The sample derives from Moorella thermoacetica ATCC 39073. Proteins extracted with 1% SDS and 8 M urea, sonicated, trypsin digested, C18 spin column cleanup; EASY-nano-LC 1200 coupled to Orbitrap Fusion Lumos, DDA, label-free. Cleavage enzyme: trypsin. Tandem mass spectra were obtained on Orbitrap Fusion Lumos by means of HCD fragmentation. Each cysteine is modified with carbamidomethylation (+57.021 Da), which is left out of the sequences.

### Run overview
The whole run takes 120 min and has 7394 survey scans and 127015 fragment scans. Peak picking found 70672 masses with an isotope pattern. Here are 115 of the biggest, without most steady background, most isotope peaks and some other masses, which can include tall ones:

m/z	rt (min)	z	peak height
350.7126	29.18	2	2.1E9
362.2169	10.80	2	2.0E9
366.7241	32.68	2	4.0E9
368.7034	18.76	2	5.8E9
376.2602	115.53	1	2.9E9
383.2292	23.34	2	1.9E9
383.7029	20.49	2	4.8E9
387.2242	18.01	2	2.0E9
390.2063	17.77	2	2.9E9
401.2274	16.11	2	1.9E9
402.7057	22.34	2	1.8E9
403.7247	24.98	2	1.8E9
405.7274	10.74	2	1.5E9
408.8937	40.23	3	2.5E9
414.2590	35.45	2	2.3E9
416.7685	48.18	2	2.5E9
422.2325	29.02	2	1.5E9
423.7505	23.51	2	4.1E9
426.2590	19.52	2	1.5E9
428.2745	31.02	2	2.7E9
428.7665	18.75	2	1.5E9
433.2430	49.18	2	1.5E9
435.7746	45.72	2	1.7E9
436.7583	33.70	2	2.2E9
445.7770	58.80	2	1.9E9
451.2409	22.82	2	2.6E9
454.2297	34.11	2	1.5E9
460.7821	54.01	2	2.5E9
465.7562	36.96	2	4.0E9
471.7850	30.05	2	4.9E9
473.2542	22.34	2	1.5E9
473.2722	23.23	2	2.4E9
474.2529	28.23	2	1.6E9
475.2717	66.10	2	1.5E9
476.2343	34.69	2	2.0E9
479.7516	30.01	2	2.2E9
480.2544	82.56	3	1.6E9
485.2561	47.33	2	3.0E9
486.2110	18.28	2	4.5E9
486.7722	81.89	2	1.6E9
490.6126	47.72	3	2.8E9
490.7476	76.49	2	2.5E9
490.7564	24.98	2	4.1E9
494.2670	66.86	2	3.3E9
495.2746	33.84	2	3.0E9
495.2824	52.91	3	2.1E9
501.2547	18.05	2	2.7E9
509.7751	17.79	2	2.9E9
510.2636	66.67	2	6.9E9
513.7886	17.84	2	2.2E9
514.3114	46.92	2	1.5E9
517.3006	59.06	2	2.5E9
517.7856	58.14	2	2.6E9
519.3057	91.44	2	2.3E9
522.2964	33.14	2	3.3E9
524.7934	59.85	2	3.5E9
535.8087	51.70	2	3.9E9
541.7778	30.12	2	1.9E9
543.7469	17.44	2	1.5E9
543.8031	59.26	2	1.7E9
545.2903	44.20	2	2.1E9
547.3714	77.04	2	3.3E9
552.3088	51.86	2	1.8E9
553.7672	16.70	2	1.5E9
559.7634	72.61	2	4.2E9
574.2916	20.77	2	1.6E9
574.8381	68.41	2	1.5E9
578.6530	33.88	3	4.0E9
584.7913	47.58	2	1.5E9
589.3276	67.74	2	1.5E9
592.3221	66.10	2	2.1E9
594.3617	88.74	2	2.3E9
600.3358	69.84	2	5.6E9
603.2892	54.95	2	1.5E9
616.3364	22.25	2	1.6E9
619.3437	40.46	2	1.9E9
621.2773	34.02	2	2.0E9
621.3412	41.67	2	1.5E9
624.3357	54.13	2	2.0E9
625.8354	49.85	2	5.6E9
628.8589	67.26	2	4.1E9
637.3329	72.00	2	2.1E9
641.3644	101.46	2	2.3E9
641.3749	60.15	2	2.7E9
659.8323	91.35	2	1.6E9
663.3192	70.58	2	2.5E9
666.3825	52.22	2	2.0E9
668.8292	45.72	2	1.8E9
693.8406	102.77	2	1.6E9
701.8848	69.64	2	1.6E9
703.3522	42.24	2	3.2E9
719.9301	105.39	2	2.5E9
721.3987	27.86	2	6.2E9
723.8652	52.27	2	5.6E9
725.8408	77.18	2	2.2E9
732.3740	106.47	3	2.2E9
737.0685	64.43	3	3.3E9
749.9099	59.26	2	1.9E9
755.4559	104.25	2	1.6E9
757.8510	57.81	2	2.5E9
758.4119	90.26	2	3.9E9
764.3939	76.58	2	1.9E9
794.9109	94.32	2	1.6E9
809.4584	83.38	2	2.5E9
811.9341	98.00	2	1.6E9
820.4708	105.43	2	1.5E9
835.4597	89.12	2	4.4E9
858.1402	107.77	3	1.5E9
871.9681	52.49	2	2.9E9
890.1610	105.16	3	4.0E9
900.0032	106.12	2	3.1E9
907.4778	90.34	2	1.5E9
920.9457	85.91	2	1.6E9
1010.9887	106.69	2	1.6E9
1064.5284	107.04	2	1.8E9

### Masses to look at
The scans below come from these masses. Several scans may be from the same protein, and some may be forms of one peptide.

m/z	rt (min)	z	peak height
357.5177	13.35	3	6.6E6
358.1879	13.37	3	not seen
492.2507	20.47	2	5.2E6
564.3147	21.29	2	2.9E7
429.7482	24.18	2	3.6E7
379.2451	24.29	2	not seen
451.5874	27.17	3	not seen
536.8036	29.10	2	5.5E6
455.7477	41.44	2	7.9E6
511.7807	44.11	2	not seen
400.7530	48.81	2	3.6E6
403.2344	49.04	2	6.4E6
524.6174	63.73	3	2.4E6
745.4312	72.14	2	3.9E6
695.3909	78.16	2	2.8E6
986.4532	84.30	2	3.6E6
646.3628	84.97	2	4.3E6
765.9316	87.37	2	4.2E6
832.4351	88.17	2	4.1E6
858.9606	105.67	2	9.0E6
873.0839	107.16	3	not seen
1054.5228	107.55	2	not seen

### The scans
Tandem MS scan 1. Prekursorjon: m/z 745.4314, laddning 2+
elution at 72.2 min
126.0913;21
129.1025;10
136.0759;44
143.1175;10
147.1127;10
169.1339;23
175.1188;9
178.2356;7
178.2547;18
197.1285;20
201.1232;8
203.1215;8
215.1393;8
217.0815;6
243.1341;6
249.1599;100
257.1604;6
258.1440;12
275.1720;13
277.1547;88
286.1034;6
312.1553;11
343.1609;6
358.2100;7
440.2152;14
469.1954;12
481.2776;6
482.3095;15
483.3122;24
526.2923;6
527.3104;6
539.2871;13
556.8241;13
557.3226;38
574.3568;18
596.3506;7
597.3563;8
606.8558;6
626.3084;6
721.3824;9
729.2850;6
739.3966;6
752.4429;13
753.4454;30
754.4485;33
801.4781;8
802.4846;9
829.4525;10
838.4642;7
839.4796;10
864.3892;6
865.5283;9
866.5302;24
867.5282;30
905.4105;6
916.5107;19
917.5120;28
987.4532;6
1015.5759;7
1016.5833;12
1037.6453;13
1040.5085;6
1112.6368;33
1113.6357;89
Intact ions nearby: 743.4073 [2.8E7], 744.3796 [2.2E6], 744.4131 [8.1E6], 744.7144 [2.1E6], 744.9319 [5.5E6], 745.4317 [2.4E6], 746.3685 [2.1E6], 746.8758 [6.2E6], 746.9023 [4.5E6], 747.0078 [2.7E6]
What it could be:
* LYVPVDQVSLVQK picked at isotope +2: 0.99
From: Transcription-repair-coupling factor (mfd, Q2RMB9)
Identified fragments:
249.1599: a2
1113.6357: y10 M+1
277.1547: b2
136.0759: imm(Y)
557.3226: y5-NH3
1112.6368: y10
917.5120: y8 M+1
916.5107: y8
574.3568: y5
440.2152: internal PVDQ
556.8241: y10++
275.1720: y2
539.2871: internal PVDQV
258.1440: y2-NH3
1016.5833: y9 M+1
312.1553: internal PVD
147.1127: y1
129.1025: y1-H2O
802.4846: y7 M+1
597.3563: y11-H2O++
801.4781: y7
358.2100: b3-H2O
1015.5759: y9
257.1604: y2-H2O
343.1609: internal VDQ

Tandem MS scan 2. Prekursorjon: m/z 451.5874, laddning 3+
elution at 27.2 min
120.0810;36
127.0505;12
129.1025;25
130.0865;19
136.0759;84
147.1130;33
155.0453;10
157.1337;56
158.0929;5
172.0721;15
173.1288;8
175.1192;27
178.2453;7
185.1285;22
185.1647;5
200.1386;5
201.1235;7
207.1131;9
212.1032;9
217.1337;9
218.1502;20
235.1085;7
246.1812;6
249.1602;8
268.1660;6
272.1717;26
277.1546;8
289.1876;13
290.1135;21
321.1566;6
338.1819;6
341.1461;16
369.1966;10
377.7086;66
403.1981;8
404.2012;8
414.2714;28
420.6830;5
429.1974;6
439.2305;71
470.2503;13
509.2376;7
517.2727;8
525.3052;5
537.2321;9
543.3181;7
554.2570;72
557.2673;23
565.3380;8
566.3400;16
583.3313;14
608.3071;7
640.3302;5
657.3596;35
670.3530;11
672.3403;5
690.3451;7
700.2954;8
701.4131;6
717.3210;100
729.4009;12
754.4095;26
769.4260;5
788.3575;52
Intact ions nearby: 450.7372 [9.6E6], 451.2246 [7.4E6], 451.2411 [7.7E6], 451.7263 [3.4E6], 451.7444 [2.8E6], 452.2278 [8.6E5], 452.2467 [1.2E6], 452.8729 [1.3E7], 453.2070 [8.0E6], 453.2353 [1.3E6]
What it could be:
* RGEVDIVIGTHR picked at isotope +1: 0.85
* another sequence or form: 0.15
From: Transcription-repair-coupling factor (mfd, Q2RMB9)
Identified fragments:
175.1192: y1
557.2673: b5
583.3313: y5
470.2503: y4
670.3530: b6
207.1131: y3++
769.4260: b7
158.0929: y1-NH3

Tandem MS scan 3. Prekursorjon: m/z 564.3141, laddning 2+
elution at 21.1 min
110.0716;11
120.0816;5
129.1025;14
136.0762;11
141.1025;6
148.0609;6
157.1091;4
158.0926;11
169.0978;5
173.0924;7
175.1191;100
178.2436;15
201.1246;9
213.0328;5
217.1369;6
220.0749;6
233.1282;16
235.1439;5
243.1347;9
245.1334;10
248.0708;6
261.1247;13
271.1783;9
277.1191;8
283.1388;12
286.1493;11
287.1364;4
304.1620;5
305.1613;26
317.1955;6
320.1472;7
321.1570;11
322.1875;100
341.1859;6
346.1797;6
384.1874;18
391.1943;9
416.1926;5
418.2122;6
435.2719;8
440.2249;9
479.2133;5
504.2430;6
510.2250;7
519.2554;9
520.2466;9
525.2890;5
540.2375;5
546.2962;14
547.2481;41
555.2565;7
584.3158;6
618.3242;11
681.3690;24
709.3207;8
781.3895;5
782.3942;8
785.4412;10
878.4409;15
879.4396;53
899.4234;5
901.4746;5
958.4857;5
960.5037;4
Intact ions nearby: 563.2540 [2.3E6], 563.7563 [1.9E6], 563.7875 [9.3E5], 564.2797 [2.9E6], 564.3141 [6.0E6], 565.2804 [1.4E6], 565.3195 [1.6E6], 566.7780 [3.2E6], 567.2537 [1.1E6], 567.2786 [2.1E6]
What it could be:
* GGQVFIVHNR picked at isotope +1: 0.30
* PLELRTGGER: 0.30
* another sequence or form: 0.40
The fragments do not clearly separate these candidates.
From: Transcription-repair-coupling factor (mfd, Q2RMB9), if the peptide is right
Identified fragments (first sequence):
175.1191: y1
158.0926: y1-NH3
110.0716: imm(H)
785.4412: y6
584.3158: b6-H2O
120.0816: imm(F)
525.2890: y4
157.1091: y1-H2O

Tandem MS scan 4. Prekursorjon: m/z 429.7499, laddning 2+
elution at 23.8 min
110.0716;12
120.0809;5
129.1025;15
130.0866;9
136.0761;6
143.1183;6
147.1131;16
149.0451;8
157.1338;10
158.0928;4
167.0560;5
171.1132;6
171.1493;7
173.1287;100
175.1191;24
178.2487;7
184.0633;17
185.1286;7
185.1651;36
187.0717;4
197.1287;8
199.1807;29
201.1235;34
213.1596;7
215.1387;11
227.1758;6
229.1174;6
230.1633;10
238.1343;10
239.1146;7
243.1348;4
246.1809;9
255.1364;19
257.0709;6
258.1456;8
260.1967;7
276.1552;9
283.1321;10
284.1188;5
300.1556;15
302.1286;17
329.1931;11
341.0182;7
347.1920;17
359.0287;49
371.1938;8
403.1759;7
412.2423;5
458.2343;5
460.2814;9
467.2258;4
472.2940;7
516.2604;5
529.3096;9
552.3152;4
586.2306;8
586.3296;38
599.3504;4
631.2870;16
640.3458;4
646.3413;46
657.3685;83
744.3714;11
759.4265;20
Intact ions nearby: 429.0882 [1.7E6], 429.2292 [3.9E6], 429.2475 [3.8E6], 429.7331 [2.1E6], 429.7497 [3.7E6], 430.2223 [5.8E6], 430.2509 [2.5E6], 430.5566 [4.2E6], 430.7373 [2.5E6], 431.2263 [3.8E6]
What it could be:
* VLGEIAEK: 0.99
From: Transcription-repair-coupling factor (mfd, Q2RMB9)
Identified fragments:
646.3413: y6
185.1651: a2
759.4265: y7
347.1920: y3
147.1131: y1
129.1025: y1-H2O
460.2814: y4
276.1552: y2
130.0866: y1-NH3
258.1456: y2-H2O
213.1596: b2

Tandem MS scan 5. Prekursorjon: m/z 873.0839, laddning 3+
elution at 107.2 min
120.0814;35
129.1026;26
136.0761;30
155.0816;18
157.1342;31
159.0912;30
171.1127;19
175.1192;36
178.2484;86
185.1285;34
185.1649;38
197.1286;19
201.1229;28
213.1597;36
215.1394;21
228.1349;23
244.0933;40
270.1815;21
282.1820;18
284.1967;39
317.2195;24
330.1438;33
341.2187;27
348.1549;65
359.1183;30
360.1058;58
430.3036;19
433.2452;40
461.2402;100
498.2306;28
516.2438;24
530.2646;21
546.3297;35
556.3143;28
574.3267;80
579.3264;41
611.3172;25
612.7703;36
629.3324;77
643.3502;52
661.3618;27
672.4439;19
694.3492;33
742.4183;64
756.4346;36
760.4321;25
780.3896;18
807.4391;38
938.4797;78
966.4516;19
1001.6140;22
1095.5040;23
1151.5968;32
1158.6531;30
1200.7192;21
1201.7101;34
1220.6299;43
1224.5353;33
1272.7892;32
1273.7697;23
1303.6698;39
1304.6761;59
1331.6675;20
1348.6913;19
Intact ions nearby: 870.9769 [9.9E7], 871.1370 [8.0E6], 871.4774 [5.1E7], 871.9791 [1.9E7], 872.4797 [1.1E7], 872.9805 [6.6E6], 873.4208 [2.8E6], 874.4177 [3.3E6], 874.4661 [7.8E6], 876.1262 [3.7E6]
What it could be:
* VGIGHGQMGEEELENVMLDFISGR: 0.90
From: Transcription-repair-coupling factor (mfd, Q2RMB9)
Identified fragments:
938.4797: y8
579.3264: y5
807.4391: y7
175.1192: y1
612.7703: b12++
120.0814: imm(F)
1224.5353: b12
694.3492: y6
1151.5968: y10
129.1026: a2
228.1349: internal GIG
1095.5040: b11
270.1815: b3
966.4516: b10
780.3896: b8
Probably co-isolated: NEDIASLQDTIIIGLK [z=2] - b2 244.0933, y3 317.2195, b3 359.1183, y4 430.3036, y11 1200.7192

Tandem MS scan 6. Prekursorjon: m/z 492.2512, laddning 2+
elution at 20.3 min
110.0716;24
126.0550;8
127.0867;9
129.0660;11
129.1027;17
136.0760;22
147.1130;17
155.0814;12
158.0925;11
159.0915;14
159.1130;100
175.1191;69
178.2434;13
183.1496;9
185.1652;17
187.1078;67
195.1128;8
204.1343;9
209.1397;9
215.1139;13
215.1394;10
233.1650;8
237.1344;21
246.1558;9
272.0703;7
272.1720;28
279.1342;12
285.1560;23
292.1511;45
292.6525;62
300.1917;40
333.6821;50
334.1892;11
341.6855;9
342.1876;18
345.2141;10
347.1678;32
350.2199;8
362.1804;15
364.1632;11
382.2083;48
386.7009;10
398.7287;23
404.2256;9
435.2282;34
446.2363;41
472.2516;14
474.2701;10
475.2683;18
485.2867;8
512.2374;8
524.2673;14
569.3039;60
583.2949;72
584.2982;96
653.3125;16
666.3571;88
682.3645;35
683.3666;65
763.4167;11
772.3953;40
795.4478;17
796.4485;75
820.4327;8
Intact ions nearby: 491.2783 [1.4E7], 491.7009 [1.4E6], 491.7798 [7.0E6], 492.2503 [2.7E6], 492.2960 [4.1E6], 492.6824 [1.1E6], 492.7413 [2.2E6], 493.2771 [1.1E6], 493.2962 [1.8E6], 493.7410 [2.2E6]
What it could be:
* YGPPPPEAR: 0.99
From: Transcription-repair-coupling factor (mfd, Q2RMB9)
Identified fragments:
666.3571: y6
175.1191: y1
569.3039: y5
333.6821: y6++
382.2083: y7++
285.1560: y5++
136.0760: imm(Y)
472.2516: y4
763.4167: y7
158.0925: y1-NH3
246.1558: y2
820.4327: y8
Probably co-isolated: SVLVHVGDR [z=2] - b2 187.1078, b3 300.1917, y3 347.1678, y4 446.2363, y5 583.2949, y6 682.3645, y7 795.4478

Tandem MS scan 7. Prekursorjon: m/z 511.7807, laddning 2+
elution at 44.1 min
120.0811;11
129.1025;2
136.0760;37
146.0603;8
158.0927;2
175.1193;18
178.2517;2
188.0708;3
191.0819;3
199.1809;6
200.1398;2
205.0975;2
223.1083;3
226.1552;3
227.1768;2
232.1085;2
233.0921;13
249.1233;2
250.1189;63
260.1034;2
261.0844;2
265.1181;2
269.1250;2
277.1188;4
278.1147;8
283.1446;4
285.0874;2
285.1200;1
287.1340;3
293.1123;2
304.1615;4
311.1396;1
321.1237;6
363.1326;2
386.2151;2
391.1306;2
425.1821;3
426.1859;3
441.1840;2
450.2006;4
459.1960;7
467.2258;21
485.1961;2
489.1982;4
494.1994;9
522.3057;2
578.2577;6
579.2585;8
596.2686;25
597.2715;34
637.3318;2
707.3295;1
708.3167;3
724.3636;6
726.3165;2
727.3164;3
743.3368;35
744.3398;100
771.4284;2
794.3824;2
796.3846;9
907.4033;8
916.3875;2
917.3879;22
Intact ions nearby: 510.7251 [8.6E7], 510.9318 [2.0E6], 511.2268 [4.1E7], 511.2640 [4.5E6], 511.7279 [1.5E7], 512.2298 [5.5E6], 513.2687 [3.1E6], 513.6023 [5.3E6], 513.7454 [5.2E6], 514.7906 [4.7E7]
What it could be:
* LLSSDVNFK: 0.60
* another sequence or form: 0.40
From: Transcription-repair-coupling factor (mfd, Q2RMB9), if the peptide is right
Identified fragments:
120.0811: imm(F)
796.3846: y7
199.1809: a2
129.1025: y1-H2O
227.1768: b2
Probably co-isolated: NYFEYER [z=2] - y1 175.1193, b2 278.1147, y2 304.1615, b3 425.1821, y3 467.2258, y4 596.2686, y5 743.3368

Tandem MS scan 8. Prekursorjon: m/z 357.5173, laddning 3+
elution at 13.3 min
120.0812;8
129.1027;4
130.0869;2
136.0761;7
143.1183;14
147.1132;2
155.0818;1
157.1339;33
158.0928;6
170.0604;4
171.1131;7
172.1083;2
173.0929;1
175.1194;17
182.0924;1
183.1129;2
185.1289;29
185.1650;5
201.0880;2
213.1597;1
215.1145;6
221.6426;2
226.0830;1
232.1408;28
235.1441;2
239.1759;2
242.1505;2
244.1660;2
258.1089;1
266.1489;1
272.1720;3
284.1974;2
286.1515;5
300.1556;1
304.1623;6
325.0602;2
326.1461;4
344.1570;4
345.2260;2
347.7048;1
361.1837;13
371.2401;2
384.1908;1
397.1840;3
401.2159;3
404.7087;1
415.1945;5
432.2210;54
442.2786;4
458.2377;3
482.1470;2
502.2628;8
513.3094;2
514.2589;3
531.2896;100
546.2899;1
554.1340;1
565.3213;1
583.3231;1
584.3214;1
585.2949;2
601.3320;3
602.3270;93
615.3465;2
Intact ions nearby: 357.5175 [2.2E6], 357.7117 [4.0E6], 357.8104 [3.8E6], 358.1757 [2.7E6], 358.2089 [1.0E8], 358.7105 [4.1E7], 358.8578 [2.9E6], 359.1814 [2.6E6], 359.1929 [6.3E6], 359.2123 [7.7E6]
What it could be:
* YVGGEGHVPR: 0.90
From: Transcription-repair-coupling factor (mfd, Q2RMB9)
Identified fragments:
175.1194: y1
136.0761: imm(Y)
158.0928: y1-NH3
272.1720: y2
235.1441: a2
371.2401: y3
565.3213: y5
404.7087: y8++

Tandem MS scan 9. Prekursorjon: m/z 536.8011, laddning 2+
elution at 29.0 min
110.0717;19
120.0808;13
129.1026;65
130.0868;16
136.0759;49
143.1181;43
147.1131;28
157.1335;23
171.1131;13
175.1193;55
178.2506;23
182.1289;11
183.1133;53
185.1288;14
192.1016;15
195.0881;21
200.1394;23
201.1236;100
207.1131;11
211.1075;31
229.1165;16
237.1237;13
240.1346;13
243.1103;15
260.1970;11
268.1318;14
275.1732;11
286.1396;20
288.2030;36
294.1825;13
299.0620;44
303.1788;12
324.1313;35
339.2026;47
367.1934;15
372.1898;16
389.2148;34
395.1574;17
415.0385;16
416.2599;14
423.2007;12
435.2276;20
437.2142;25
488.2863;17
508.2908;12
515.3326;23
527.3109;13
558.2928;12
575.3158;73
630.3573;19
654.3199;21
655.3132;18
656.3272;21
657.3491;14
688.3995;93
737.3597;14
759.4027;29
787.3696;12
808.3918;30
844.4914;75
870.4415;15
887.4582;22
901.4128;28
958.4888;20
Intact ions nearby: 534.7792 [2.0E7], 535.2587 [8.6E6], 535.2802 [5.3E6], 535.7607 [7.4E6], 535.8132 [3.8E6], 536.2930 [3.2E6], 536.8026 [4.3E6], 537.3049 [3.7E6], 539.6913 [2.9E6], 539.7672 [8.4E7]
What it could be:
* EVGVISVNQK: 0.90
From: Transcription-repair-coupling factor (mfd, Q2RMB9)
Identified fragments:
201.1236: a2
688.3995: y6
844.4914: y8
575.3158: y5
129.1026: y1-H2O
389.2148: y3
211.1075: b2-H2O
147.1131: y1
286.1396: b3
488.2863: y4
372.1898: y3-NH3
229.1165: b2
130.0868: y1-NH3
268.1318: b3-H2O
558.2928: y5-NH3
275.1732: y2
Probably co-isolated: LAQEDVQIR [z=2] - y1 175.1193, b2 185.1288, y2 288.2030, y3 416.2599, y4 515.3326, y5 630.3573, b6 656.3272, y6 759.4027, y7 887.4582

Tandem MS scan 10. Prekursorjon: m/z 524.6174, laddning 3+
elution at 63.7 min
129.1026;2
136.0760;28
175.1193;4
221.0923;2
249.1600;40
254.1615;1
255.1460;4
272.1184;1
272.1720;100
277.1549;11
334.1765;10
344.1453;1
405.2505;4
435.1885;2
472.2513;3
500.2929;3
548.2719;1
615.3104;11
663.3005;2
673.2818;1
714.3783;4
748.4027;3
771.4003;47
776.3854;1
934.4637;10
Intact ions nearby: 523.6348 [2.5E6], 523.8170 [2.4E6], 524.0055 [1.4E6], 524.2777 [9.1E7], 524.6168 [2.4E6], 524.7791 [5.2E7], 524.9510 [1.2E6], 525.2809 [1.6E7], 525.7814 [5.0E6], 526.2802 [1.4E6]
What it could be:
* FAYHIQQLVPEAR: 0.35
* another sequence or form: 0.65
From: Transcription-repair-coupling factor (mfd, Q2RMB9), if the peptide is right
Identified fragments:
136.0760: imm(Y)
277.1549: y5-H2O++
175.1193: y1
472.2513: y4
Probably co-isolated: LYGVDLDPR [z=2] - y2 272.1720, b3 334.1765, b5 548.2719, y5 615.3104, y6 714.3783, y7 771.4003, b7 776.3854, y8 934.4637

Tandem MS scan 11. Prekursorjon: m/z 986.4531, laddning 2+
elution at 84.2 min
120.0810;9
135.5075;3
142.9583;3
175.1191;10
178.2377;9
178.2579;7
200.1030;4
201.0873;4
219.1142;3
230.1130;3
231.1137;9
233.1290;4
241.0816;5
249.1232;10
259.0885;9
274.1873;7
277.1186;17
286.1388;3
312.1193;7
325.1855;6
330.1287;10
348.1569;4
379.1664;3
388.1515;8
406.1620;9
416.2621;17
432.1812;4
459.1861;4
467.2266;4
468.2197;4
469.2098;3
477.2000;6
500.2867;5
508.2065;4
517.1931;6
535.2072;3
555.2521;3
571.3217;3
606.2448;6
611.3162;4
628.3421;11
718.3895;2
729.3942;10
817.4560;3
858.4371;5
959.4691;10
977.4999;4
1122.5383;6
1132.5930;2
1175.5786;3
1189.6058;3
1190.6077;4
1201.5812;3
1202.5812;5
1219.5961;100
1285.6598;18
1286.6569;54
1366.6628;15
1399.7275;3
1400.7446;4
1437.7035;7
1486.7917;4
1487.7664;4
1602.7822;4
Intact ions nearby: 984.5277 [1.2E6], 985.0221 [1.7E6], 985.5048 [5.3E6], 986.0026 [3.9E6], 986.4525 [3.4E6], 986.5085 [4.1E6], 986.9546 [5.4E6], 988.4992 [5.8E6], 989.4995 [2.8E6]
What it could be:
* EFEEAFPYTETPDQLR: 0.99
From: Transcription-repair-coupling factor (mfd, Q2RMB9)
Identified fragments:
1219.5961: y10
277.1186: b2
416.2621: y3
1366.6628: y11
628.3421: y5
330.1287: internal EEA
249.1232: a2
175.1191: y1
729.3942: y6
406.1620: b3
120.0810: imm(F)
388.1515: b3-H2O
312.1193: internal EEA-H2O
1437.7035: y12
1122.5383: y9
517.1931: b4-H2O
606.2448: b5
477.2000: internal FEEA
1202.5812: y10-NH3
858.4371: y7
201.0873: internal EA
348.1569: internal EAF
611.3162: y5-NH3
1201.5812: y10-H2O
535.2072: b4
219.1142: internal AF
Probably co-isolated: QAGLDSLPGGGAEVFAPEVR [z=2] - b2 200.1030, y2 274.1873, y4 500.2867, y5 571.3217, y6 718.3895, y7 817.4560, y13 1285.6598

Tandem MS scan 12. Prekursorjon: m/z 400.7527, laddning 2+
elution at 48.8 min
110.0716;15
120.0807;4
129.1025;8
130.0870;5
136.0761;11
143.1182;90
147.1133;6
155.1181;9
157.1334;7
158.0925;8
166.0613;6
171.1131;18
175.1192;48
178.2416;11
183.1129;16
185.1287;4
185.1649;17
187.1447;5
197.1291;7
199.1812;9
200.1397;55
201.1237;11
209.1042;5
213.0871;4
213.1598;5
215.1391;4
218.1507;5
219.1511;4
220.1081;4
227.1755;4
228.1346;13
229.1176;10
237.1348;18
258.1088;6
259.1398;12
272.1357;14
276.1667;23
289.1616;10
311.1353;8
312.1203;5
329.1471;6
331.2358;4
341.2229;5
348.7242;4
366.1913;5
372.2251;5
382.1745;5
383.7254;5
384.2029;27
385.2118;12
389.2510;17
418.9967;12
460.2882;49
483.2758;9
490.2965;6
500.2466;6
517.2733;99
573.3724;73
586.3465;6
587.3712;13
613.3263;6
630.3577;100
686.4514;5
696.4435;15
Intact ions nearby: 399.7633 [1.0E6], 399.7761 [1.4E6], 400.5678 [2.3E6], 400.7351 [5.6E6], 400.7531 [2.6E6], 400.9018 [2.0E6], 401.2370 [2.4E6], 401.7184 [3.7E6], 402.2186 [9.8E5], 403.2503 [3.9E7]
What it could be:
* NLLALTR: 0.99
From: Transcription-repair-coupling factor (mfd, Q2RMB9)
Identified fragments:
573.3724: y5
200.1397: a2
460.2882: y4
175.1192: y1
276.1667: y2
389.2510: y3
228.1346: b2
259.1398: y2-NH3
158.0925: y1-NH3
372.2251: y3-NH3
686.4514: y6

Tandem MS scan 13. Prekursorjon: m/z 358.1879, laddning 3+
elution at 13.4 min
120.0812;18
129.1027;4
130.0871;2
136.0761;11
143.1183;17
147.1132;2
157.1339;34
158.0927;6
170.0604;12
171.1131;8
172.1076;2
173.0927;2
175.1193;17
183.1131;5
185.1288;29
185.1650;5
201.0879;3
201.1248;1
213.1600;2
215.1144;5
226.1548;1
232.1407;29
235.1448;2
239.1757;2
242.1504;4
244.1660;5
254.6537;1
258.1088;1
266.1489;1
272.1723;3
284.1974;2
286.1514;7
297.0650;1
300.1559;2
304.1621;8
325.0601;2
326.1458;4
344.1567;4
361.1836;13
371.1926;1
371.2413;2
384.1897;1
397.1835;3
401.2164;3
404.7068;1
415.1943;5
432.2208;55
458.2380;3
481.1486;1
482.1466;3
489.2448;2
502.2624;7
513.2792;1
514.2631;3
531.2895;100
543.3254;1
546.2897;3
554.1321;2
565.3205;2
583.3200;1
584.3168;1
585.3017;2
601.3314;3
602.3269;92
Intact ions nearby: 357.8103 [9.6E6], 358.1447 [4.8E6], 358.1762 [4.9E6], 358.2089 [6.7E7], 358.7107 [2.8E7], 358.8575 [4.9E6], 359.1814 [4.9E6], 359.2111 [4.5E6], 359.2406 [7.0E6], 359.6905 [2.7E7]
What it could be:
* YVGGEGHVPR picked at isotope +2: 0.80
* another sequence or form: 0.20
From: Transcription-repair-coupling factor (mfd, Q2RMB9), if the peptide is right
Identified fragments:
175.1193: y1
136.0761: imm(Y)
158.0927: y1-NH3
272.1723: y2
235.1448: a2
565.3205: y5
371.2413: y3
404.7068: y8++
254.6537: y4++

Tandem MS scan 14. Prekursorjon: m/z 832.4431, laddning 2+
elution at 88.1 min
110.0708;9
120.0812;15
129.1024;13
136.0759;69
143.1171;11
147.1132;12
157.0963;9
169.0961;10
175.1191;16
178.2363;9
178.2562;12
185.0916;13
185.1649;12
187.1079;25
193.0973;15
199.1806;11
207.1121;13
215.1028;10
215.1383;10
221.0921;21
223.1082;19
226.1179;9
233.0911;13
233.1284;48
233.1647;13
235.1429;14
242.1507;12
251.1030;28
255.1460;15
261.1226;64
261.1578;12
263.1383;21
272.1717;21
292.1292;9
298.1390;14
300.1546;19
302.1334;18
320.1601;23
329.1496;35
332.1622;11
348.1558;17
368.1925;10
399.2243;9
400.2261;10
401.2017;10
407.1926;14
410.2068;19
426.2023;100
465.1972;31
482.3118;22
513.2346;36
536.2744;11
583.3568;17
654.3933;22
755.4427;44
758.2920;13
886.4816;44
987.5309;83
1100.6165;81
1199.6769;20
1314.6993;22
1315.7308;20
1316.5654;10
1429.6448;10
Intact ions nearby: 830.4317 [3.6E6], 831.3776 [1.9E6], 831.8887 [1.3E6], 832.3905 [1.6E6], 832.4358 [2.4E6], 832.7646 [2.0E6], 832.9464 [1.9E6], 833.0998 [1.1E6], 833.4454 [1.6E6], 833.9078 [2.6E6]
What it could be:
* YSVDVLTMTATPIPR: 0.99
From: Transcription-repair-coupling factor (mfd, Q2RMB9)
Identified fragments:
987.5309: y9
1100.6165: y10
136.0759: imm(Y)
755.4427: y7
886.4816: y8
465.1972: b4
251.1030: b2
187.1079: internal SV
654.3933: y6
482.3118: y4
1314.6993: y12
272.1717: y2
1199.6769: y11
223.1082: a2
302.1334: internal SVD
583.3568: y5
175.1191: y1
255.1460: y2-NH3
233.0911: b2-H2O
332.1622: b3-H2O
169.0961: internal SV-H2O
215.1028: internal VD
215.1383: internal LT
401.2017: internal SVDV

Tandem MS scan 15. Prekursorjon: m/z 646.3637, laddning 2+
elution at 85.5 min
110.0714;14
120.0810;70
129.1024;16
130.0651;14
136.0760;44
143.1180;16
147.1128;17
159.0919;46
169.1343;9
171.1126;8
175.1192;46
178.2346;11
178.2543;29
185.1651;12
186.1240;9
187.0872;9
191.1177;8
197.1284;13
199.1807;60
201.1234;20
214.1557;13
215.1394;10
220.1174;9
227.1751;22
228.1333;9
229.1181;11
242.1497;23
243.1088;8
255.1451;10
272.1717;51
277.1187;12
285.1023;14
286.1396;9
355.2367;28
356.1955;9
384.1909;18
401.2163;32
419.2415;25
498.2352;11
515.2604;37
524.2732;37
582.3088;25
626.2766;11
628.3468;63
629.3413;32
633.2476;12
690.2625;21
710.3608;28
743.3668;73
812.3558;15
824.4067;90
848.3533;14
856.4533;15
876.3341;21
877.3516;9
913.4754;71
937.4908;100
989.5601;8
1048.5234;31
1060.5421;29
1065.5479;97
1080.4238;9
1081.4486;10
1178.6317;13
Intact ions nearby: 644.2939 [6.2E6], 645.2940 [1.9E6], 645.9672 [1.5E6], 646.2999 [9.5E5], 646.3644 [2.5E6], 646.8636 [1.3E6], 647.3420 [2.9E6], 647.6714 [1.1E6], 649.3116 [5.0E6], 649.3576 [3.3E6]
What it could be:
* LLQLNQYFPR: 0.99
From: Transcription-repair-coupling factor (mfd, Q2RMB9)
Identified fragments:
937.4908: y7
1065.5479: y8
824.4067: y6
120.0810: imm(F)
199.1807: a2
272.1717: y2
175.1192: y1
136.0760: imm(Y)
1048.5234: y8-NH3
710.3608: y5
355.2367: b3
582.3088: y4
419.2415: y3
242.1497: internal LQ
227.1751: b2
856.4533: b7-NH3
1178.6317: y9
214.1557: internal LQ-CO
255.1451: y2-NH3
228.1333: internal LN
356.1955: internal QLN
243.1088: internal NQ
Probably co-isolated: M[Oxidation]HGYQGWFGLDINPER [z=3] - b2 285.1023, y3 401.2163, y4 515.2604, y5 628.3468, b5 633.2476, b6 690.2625, y6 743.3668, y8 913.4754, y9 1060.5421

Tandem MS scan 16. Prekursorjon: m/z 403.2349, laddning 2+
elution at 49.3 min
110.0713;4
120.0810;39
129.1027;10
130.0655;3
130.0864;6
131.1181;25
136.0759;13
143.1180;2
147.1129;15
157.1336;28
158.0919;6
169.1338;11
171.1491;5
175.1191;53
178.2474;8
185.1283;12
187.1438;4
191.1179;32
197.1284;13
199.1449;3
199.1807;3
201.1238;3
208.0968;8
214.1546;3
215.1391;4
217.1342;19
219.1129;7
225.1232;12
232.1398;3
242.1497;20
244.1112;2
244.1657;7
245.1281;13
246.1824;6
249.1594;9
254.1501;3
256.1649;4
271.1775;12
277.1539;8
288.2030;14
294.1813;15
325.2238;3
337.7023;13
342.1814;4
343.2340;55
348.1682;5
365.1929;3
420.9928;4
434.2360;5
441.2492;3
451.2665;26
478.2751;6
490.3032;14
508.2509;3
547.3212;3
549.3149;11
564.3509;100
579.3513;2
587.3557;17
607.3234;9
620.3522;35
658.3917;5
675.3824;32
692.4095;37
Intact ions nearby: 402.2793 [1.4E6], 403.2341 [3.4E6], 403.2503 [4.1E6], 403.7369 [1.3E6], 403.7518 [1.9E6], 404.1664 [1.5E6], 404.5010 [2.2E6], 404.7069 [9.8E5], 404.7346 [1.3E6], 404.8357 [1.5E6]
What it could be:
* FAPFPVK: 0.99
From: Transcription-repair-coupling factor (mfd, Q2RMB9)
Identified fragments:
343.2340: y3
120.0810: imm(F)
191.1179: a2
587.3557: y5
294.1813: y5++
147.1129: y1
490.3032: y4
129.1027: y1-H2O
219.1129: b2
130.0864: y1-NH3
246.1824: y2
658.3917: y6
342.1814: internal PFP
441.2492: internal PFPV
325.2238: y3-H2O

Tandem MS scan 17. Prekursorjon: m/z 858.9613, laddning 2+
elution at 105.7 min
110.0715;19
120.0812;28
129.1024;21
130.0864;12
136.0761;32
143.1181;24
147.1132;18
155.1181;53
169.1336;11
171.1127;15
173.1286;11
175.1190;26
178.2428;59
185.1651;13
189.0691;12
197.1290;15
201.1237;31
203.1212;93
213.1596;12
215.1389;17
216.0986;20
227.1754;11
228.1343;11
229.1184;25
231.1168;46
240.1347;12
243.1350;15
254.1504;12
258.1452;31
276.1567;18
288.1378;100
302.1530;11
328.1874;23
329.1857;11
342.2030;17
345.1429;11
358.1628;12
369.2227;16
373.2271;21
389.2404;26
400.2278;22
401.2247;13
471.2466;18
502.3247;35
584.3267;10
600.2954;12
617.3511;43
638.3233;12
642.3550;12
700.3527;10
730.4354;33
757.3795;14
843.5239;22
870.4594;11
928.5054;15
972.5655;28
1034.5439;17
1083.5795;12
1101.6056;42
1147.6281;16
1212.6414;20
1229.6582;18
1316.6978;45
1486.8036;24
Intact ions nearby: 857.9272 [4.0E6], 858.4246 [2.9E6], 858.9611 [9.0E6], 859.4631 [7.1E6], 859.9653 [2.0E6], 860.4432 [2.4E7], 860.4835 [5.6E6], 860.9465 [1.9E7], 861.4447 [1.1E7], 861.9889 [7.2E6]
What it could be:
* VMGLSQEELLDLLEK: 0.99
From: Transcription-repair-coupling factor (mfd, Q2RMB9)
Identified fragments:
288.1378: b3
203.1212: a2
231.1168: b2
1316.6978: y11
617.3511: y5
1101.6056: y9
502.3247: y4
730.4354: y6
201.1237: internal LS
258.1452: y2-H2O
972.5655: y8
389.2404: y3
229.1184: internal LD
1486.8036: y13
143.1181: internal GL-CO
843.5239: y7
129.1024: y1-H2O
373.2271: a4
1212.6414: y10-NH3
216.0986: internal SQ
276.1567: y2
147.1132: y1
1229.6582: y10
471.2466: internal ELLD
215.1389: internal EL-CO
342.2030: internal LLD
171.1127: internal GL
243.1350: internal EL
401.2247: b4
130.0864: y1-NH3
189.0691: internal MG
173.1286: internal LS-CO
345.1429: internal SQE
329.1857: internal LSQ
302.1530: internal MGL
227.1754: internal LL

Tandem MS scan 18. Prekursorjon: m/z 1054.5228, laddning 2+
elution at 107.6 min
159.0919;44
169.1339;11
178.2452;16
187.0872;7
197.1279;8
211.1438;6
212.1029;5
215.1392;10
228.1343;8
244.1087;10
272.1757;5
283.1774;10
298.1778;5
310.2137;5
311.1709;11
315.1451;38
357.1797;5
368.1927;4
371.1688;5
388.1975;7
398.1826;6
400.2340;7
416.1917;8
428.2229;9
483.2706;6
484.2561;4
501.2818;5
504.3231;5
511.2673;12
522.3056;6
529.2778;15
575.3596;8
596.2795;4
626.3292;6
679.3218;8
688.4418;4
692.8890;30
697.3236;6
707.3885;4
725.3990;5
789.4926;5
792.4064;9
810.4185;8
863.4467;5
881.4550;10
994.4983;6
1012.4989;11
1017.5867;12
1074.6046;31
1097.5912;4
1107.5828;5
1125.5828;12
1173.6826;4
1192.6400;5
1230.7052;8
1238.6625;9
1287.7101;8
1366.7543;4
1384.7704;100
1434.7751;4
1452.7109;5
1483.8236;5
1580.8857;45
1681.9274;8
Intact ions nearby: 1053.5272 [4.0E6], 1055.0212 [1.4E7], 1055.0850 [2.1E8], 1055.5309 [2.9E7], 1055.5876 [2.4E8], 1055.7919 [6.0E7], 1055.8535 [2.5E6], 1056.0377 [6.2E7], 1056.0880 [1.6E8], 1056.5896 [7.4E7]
What it could be: unassigned

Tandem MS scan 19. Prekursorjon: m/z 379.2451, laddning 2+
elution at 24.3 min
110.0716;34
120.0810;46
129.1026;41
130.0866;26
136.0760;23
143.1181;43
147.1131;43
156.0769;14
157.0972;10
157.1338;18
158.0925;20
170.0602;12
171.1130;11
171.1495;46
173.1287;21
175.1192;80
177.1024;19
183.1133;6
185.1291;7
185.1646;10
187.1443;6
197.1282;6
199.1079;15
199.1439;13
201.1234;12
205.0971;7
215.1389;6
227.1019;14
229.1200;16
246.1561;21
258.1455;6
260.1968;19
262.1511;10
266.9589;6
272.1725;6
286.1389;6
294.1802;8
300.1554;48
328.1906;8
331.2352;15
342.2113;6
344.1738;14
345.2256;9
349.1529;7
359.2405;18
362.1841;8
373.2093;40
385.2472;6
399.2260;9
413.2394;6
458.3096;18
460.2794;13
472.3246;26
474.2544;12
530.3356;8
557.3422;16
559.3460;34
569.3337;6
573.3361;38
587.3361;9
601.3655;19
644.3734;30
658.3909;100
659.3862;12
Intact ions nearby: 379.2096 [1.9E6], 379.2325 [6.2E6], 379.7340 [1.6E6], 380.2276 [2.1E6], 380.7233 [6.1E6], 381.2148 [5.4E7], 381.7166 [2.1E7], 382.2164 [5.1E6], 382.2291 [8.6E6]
What it could be:
* VVVEALK: 0.80
* another sequence or form: 0.20
From: Transcription-repair-coupling factor (mfd, Q2RMB9), if the peptide is right
Identified fragments:
171.1495: a2
147.1131: y1
129.1026: y1-H2O
559.3460: y5
130.0866: y1-NH3
260.1968: y2
331.2352: y3
460.2794: y4
199.1439: b2
Probably co-isolated: LADIVAR [z=2] - y1 175.1192, b2 185.1291, y2 246.1561, b3 300.1554, y3 345.2256, b4 413.2394, y4 458.3096, y5 573.3361, y6 644.3734

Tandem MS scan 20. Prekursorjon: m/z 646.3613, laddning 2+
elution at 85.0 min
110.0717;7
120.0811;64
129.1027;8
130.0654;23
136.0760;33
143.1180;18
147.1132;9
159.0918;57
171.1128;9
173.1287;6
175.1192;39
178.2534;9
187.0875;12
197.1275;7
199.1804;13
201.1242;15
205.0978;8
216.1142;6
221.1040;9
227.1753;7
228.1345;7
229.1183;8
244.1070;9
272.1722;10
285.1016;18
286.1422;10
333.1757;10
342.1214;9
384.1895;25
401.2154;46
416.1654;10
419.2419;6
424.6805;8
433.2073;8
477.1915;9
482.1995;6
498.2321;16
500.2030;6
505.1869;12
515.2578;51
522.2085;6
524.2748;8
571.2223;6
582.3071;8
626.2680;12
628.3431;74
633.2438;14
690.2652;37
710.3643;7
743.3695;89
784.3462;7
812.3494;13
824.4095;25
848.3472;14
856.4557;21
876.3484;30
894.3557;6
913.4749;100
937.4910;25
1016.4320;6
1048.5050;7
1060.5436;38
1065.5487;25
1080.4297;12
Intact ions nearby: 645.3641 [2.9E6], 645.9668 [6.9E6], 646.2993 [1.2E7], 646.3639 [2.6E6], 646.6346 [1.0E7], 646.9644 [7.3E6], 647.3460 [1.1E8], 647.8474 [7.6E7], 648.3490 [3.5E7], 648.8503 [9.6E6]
Same precursor as scan 15. Recurring here: scan 15's y1, y2, y3, y4, y5, y6, y7 and y8.
What it could be:
* LLQLNQYFPR: 0.99
From: Transcription-repair-coupling factor (mfd, Q2RMB9)
Identified fragments:
120.0811: imm(F)
175.1192: y1
136.0760: imm(Y)
1065.5487: y8
937.4910: y7
824.4095: y6
856.4557: b7-NH3
199.1804: a2
272.1722: y2
582.3071: y4
710.3643: y5
227.1753: b2
419.2419: y3
Probably co-isolated: M[Oxidation]HGYQGWFGLDINPER [z=3] - b2 285.1016, b3 342.1214, y3 401.2154, b4 505.1869, y4 515.2578, y5 628.3431, b5 633.2438, b6 690.2652, y6 743.3695, b7 876.3484, y8 913.4749, y9 1060.5436

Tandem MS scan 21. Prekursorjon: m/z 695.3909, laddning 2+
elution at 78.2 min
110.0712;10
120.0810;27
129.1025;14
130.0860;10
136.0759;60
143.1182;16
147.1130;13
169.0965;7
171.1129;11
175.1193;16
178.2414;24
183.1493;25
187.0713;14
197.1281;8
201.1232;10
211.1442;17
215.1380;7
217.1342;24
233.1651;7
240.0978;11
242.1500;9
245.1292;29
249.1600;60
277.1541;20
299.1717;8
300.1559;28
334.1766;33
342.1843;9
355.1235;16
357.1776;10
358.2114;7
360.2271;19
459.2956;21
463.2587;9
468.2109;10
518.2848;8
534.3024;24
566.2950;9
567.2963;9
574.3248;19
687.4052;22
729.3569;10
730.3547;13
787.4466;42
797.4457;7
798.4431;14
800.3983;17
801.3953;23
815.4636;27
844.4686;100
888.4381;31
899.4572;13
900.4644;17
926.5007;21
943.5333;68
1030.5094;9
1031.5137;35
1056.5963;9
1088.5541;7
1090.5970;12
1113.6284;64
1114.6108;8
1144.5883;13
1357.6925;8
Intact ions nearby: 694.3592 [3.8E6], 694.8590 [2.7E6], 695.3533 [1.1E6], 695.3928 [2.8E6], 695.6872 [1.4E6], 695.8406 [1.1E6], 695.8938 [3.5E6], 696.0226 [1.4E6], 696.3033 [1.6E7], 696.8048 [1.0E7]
What it could be:
* YLGLQQLDVGGVK: 0.99
From: Transcription-repair-coupling factor (mfd, Q2RMB9)
Identified fragments:
943.5333: y9
1113.6284: y11
136.0759: imm(Y)
249.1600: a2
334.1766: b3
815.4636: y8
687.4052: y7
926.5007: y9-NH3
459.2956: y5
277.1541: b2
360.2271: y4
574.3248: y6
129.1025: y1-H2O
798.4431: b7-H2O
147.1130: y1
1144.5883: b11
357.1776: internal QLD
130.0860: y1-NH3
1056.5963: y10
463.2587: y9-H2O++
299.1717: internal GLQ
797.4457: y8-H2O
Probably co-isolated: FPIMVAYGYQAK [z=2] - b2 245.1292, b3 358.2114, y5 566.2950, y6 729.3569, y7 800.3983, y9 1030.5094

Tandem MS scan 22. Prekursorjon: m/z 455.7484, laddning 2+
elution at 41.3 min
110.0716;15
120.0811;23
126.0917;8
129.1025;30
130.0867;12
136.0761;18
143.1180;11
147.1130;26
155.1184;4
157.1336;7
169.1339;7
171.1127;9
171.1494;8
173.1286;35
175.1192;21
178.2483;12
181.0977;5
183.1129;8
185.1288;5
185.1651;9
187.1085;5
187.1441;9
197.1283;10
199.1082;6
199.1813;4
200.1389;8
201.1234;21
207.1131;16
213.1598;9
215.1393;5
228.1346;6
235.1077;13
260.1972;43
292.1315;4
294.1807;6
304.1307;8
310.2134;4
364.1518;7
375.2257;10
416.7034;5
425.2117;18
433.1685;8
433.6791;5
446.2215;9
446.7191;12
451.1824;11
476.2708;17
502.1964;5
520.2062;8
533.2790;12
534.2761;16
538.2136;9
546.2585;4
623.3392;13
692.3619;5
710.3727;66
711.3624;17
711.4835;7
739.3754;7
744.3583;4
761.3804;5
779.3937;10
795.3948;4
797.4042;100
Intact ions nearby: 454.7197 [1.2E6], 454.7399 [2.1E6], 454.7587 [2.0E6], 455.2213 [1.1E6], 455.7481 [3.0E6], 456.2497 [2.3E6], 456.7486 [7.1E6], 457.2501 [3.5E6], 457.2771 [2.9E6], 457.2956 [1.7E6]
What it could be:
* ISSFTDLK: 0.99
From: Transcription-repair-coupling factor (mfd, Q2RMB9)
Identified fragments:
797.4042: y7
710.3727: y6
260.1972: y2
173.1286: a2
129.1025: y1-H2O
147.1130: y1
120.0811: imm(F)
201.1234: b2
476.2708: y4
207.1131: internal SF-CO
623.3392: y5
235.1077: internal SF
130.0867: y1-NH3
451.1824: internal SFTD
375.2257: y3
779.3937: y7-H2O
183.1129: b2-H2O
364.1518: internal FTD
692.3619: y6-H2O

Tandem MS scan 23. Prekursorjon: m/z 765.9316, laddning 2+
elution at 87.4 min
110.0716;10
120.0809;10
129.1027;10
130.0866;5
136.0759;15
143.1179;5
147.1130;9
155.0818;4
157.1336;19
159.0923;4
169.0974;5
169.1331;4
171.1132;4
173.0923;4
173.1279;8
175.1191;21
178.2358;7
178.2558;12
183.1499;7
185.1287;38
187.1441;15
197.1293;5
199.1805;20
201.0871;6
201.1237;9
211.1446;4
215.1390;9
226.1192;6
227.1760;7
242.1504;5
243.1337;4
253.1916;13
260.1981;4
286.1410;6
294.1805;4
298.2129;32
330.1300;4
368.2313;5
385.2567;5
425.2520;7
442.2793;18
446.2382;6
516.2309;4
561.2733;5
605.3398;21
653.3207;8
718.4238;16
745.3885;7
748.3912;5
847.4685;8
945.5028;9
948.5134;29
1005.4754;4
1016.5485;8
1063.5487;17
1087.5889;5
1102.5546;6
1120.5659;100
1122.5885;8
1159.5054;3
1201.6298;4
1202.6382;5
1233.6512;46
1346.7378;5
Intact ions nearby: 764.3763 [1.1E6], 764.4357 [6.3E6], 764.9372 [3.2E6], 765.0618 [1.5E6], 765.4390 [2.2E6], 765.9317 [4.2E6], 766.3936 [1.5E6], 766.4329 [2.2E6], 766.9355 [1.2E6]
What it could be:
* LAIIGDTEIYGPIR: 0.99
From: Transcription-repair-coupling factor (mfd, Q2RMB9)
Identified fragments:
1120.5659: y10
1233.6512: y11
185.1287: b2
298.2129: b3
948.5134: y8
605.3398: y5
175.1191: y1
199.1805: internal II-CO
157.1336: a2
442.2793: y4
1063.5487: y9
718.4238: y6
136.0759: imm(Y)
215.1390: internal EI-CO
847.4685: y7
227.1760: internal II
183.1499: internal PI-CO
425.2520: y4-NH3
286.1410: internal IGD
1102.5546: y10-H2O
1346.7378: y12
385.2567: y3
143.1179: internal IG-CO
368.2313: y3-NH3
155.0818: internal GP
243.1337: internal EI
211.1446: internal PI
171.1132: internal IG

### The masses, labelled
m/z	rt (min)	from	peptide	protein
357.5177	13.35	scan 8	YVGGEGHVPR	mfd
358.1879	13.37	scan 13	YVGGEGHVPR picked at isotope +2 (uncertain)	mfd, if the peptide is right
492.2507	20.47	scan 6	YGPPPPEAR	mfd
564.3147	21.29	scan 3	GGQVFIVHNR picked at isotope +1 (only a guess)	mfd, if the peptide is right
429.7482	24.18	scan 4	VLGEIAEK	mfd
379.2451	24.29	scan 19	VVVEALK (uncertain)	mfd, if the peptide is right
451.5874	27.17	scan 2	RGEVDIVIGTHR picked at isotope +1	mfd
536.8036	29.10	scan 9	EVGVISVNQK	mfd
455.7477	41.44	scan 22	ISSFTDLK	mfd
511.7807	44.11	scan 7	LLSSDVNFK (uncertain)	mfd, if the peptide is right
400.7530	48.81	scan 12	NLLALTR	mfd
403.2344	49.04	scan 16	FAPFPVK	mfd
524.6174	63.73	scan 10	FAYHIQQLVPEAR (only a guess)	mfd, if the peptide is right
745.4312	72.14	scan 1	LYVPVDQVSLVQK picked at isotope +2	mfd
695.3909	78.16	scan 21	YLGLQQLDVGGVK	mfd
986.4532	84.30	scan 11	EFEEAFPYTETPDQLR	mfd
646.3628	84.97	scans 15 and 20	LLQLNQYFPR	mfd
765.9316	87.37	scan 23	LAIIGDTEIYGPIR	mfd
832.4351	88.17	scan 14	YSVDVLTMTATPIPR	mfd
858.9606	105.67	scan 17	VMGLSQEELLDLLEK	mfd
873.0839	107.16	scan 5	VGIGHGQMGEEELENVMLDFISGR	mfd
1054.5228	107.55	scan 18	unassigned	-

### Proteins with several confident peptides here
- Scans 1, 2, 4, 5, 6, 8, 9, 11, 12, 14, 15, 16, 17, 20, 21, 22 and 23: 16 peptides of Transcription-repair-coupling factor (mfd, Q2RMB9). These scans cover residues 471-484, 498-505, 520-532, 546-568, 619-634, 700-706, 728-739, 774-788, 865-888, 948-955, 1080-1095, 1102-1111, 1130-1139 and 1155-1169 of its 1183 residues. Scans 3, 7, 10, 13 and 19 may belong here too.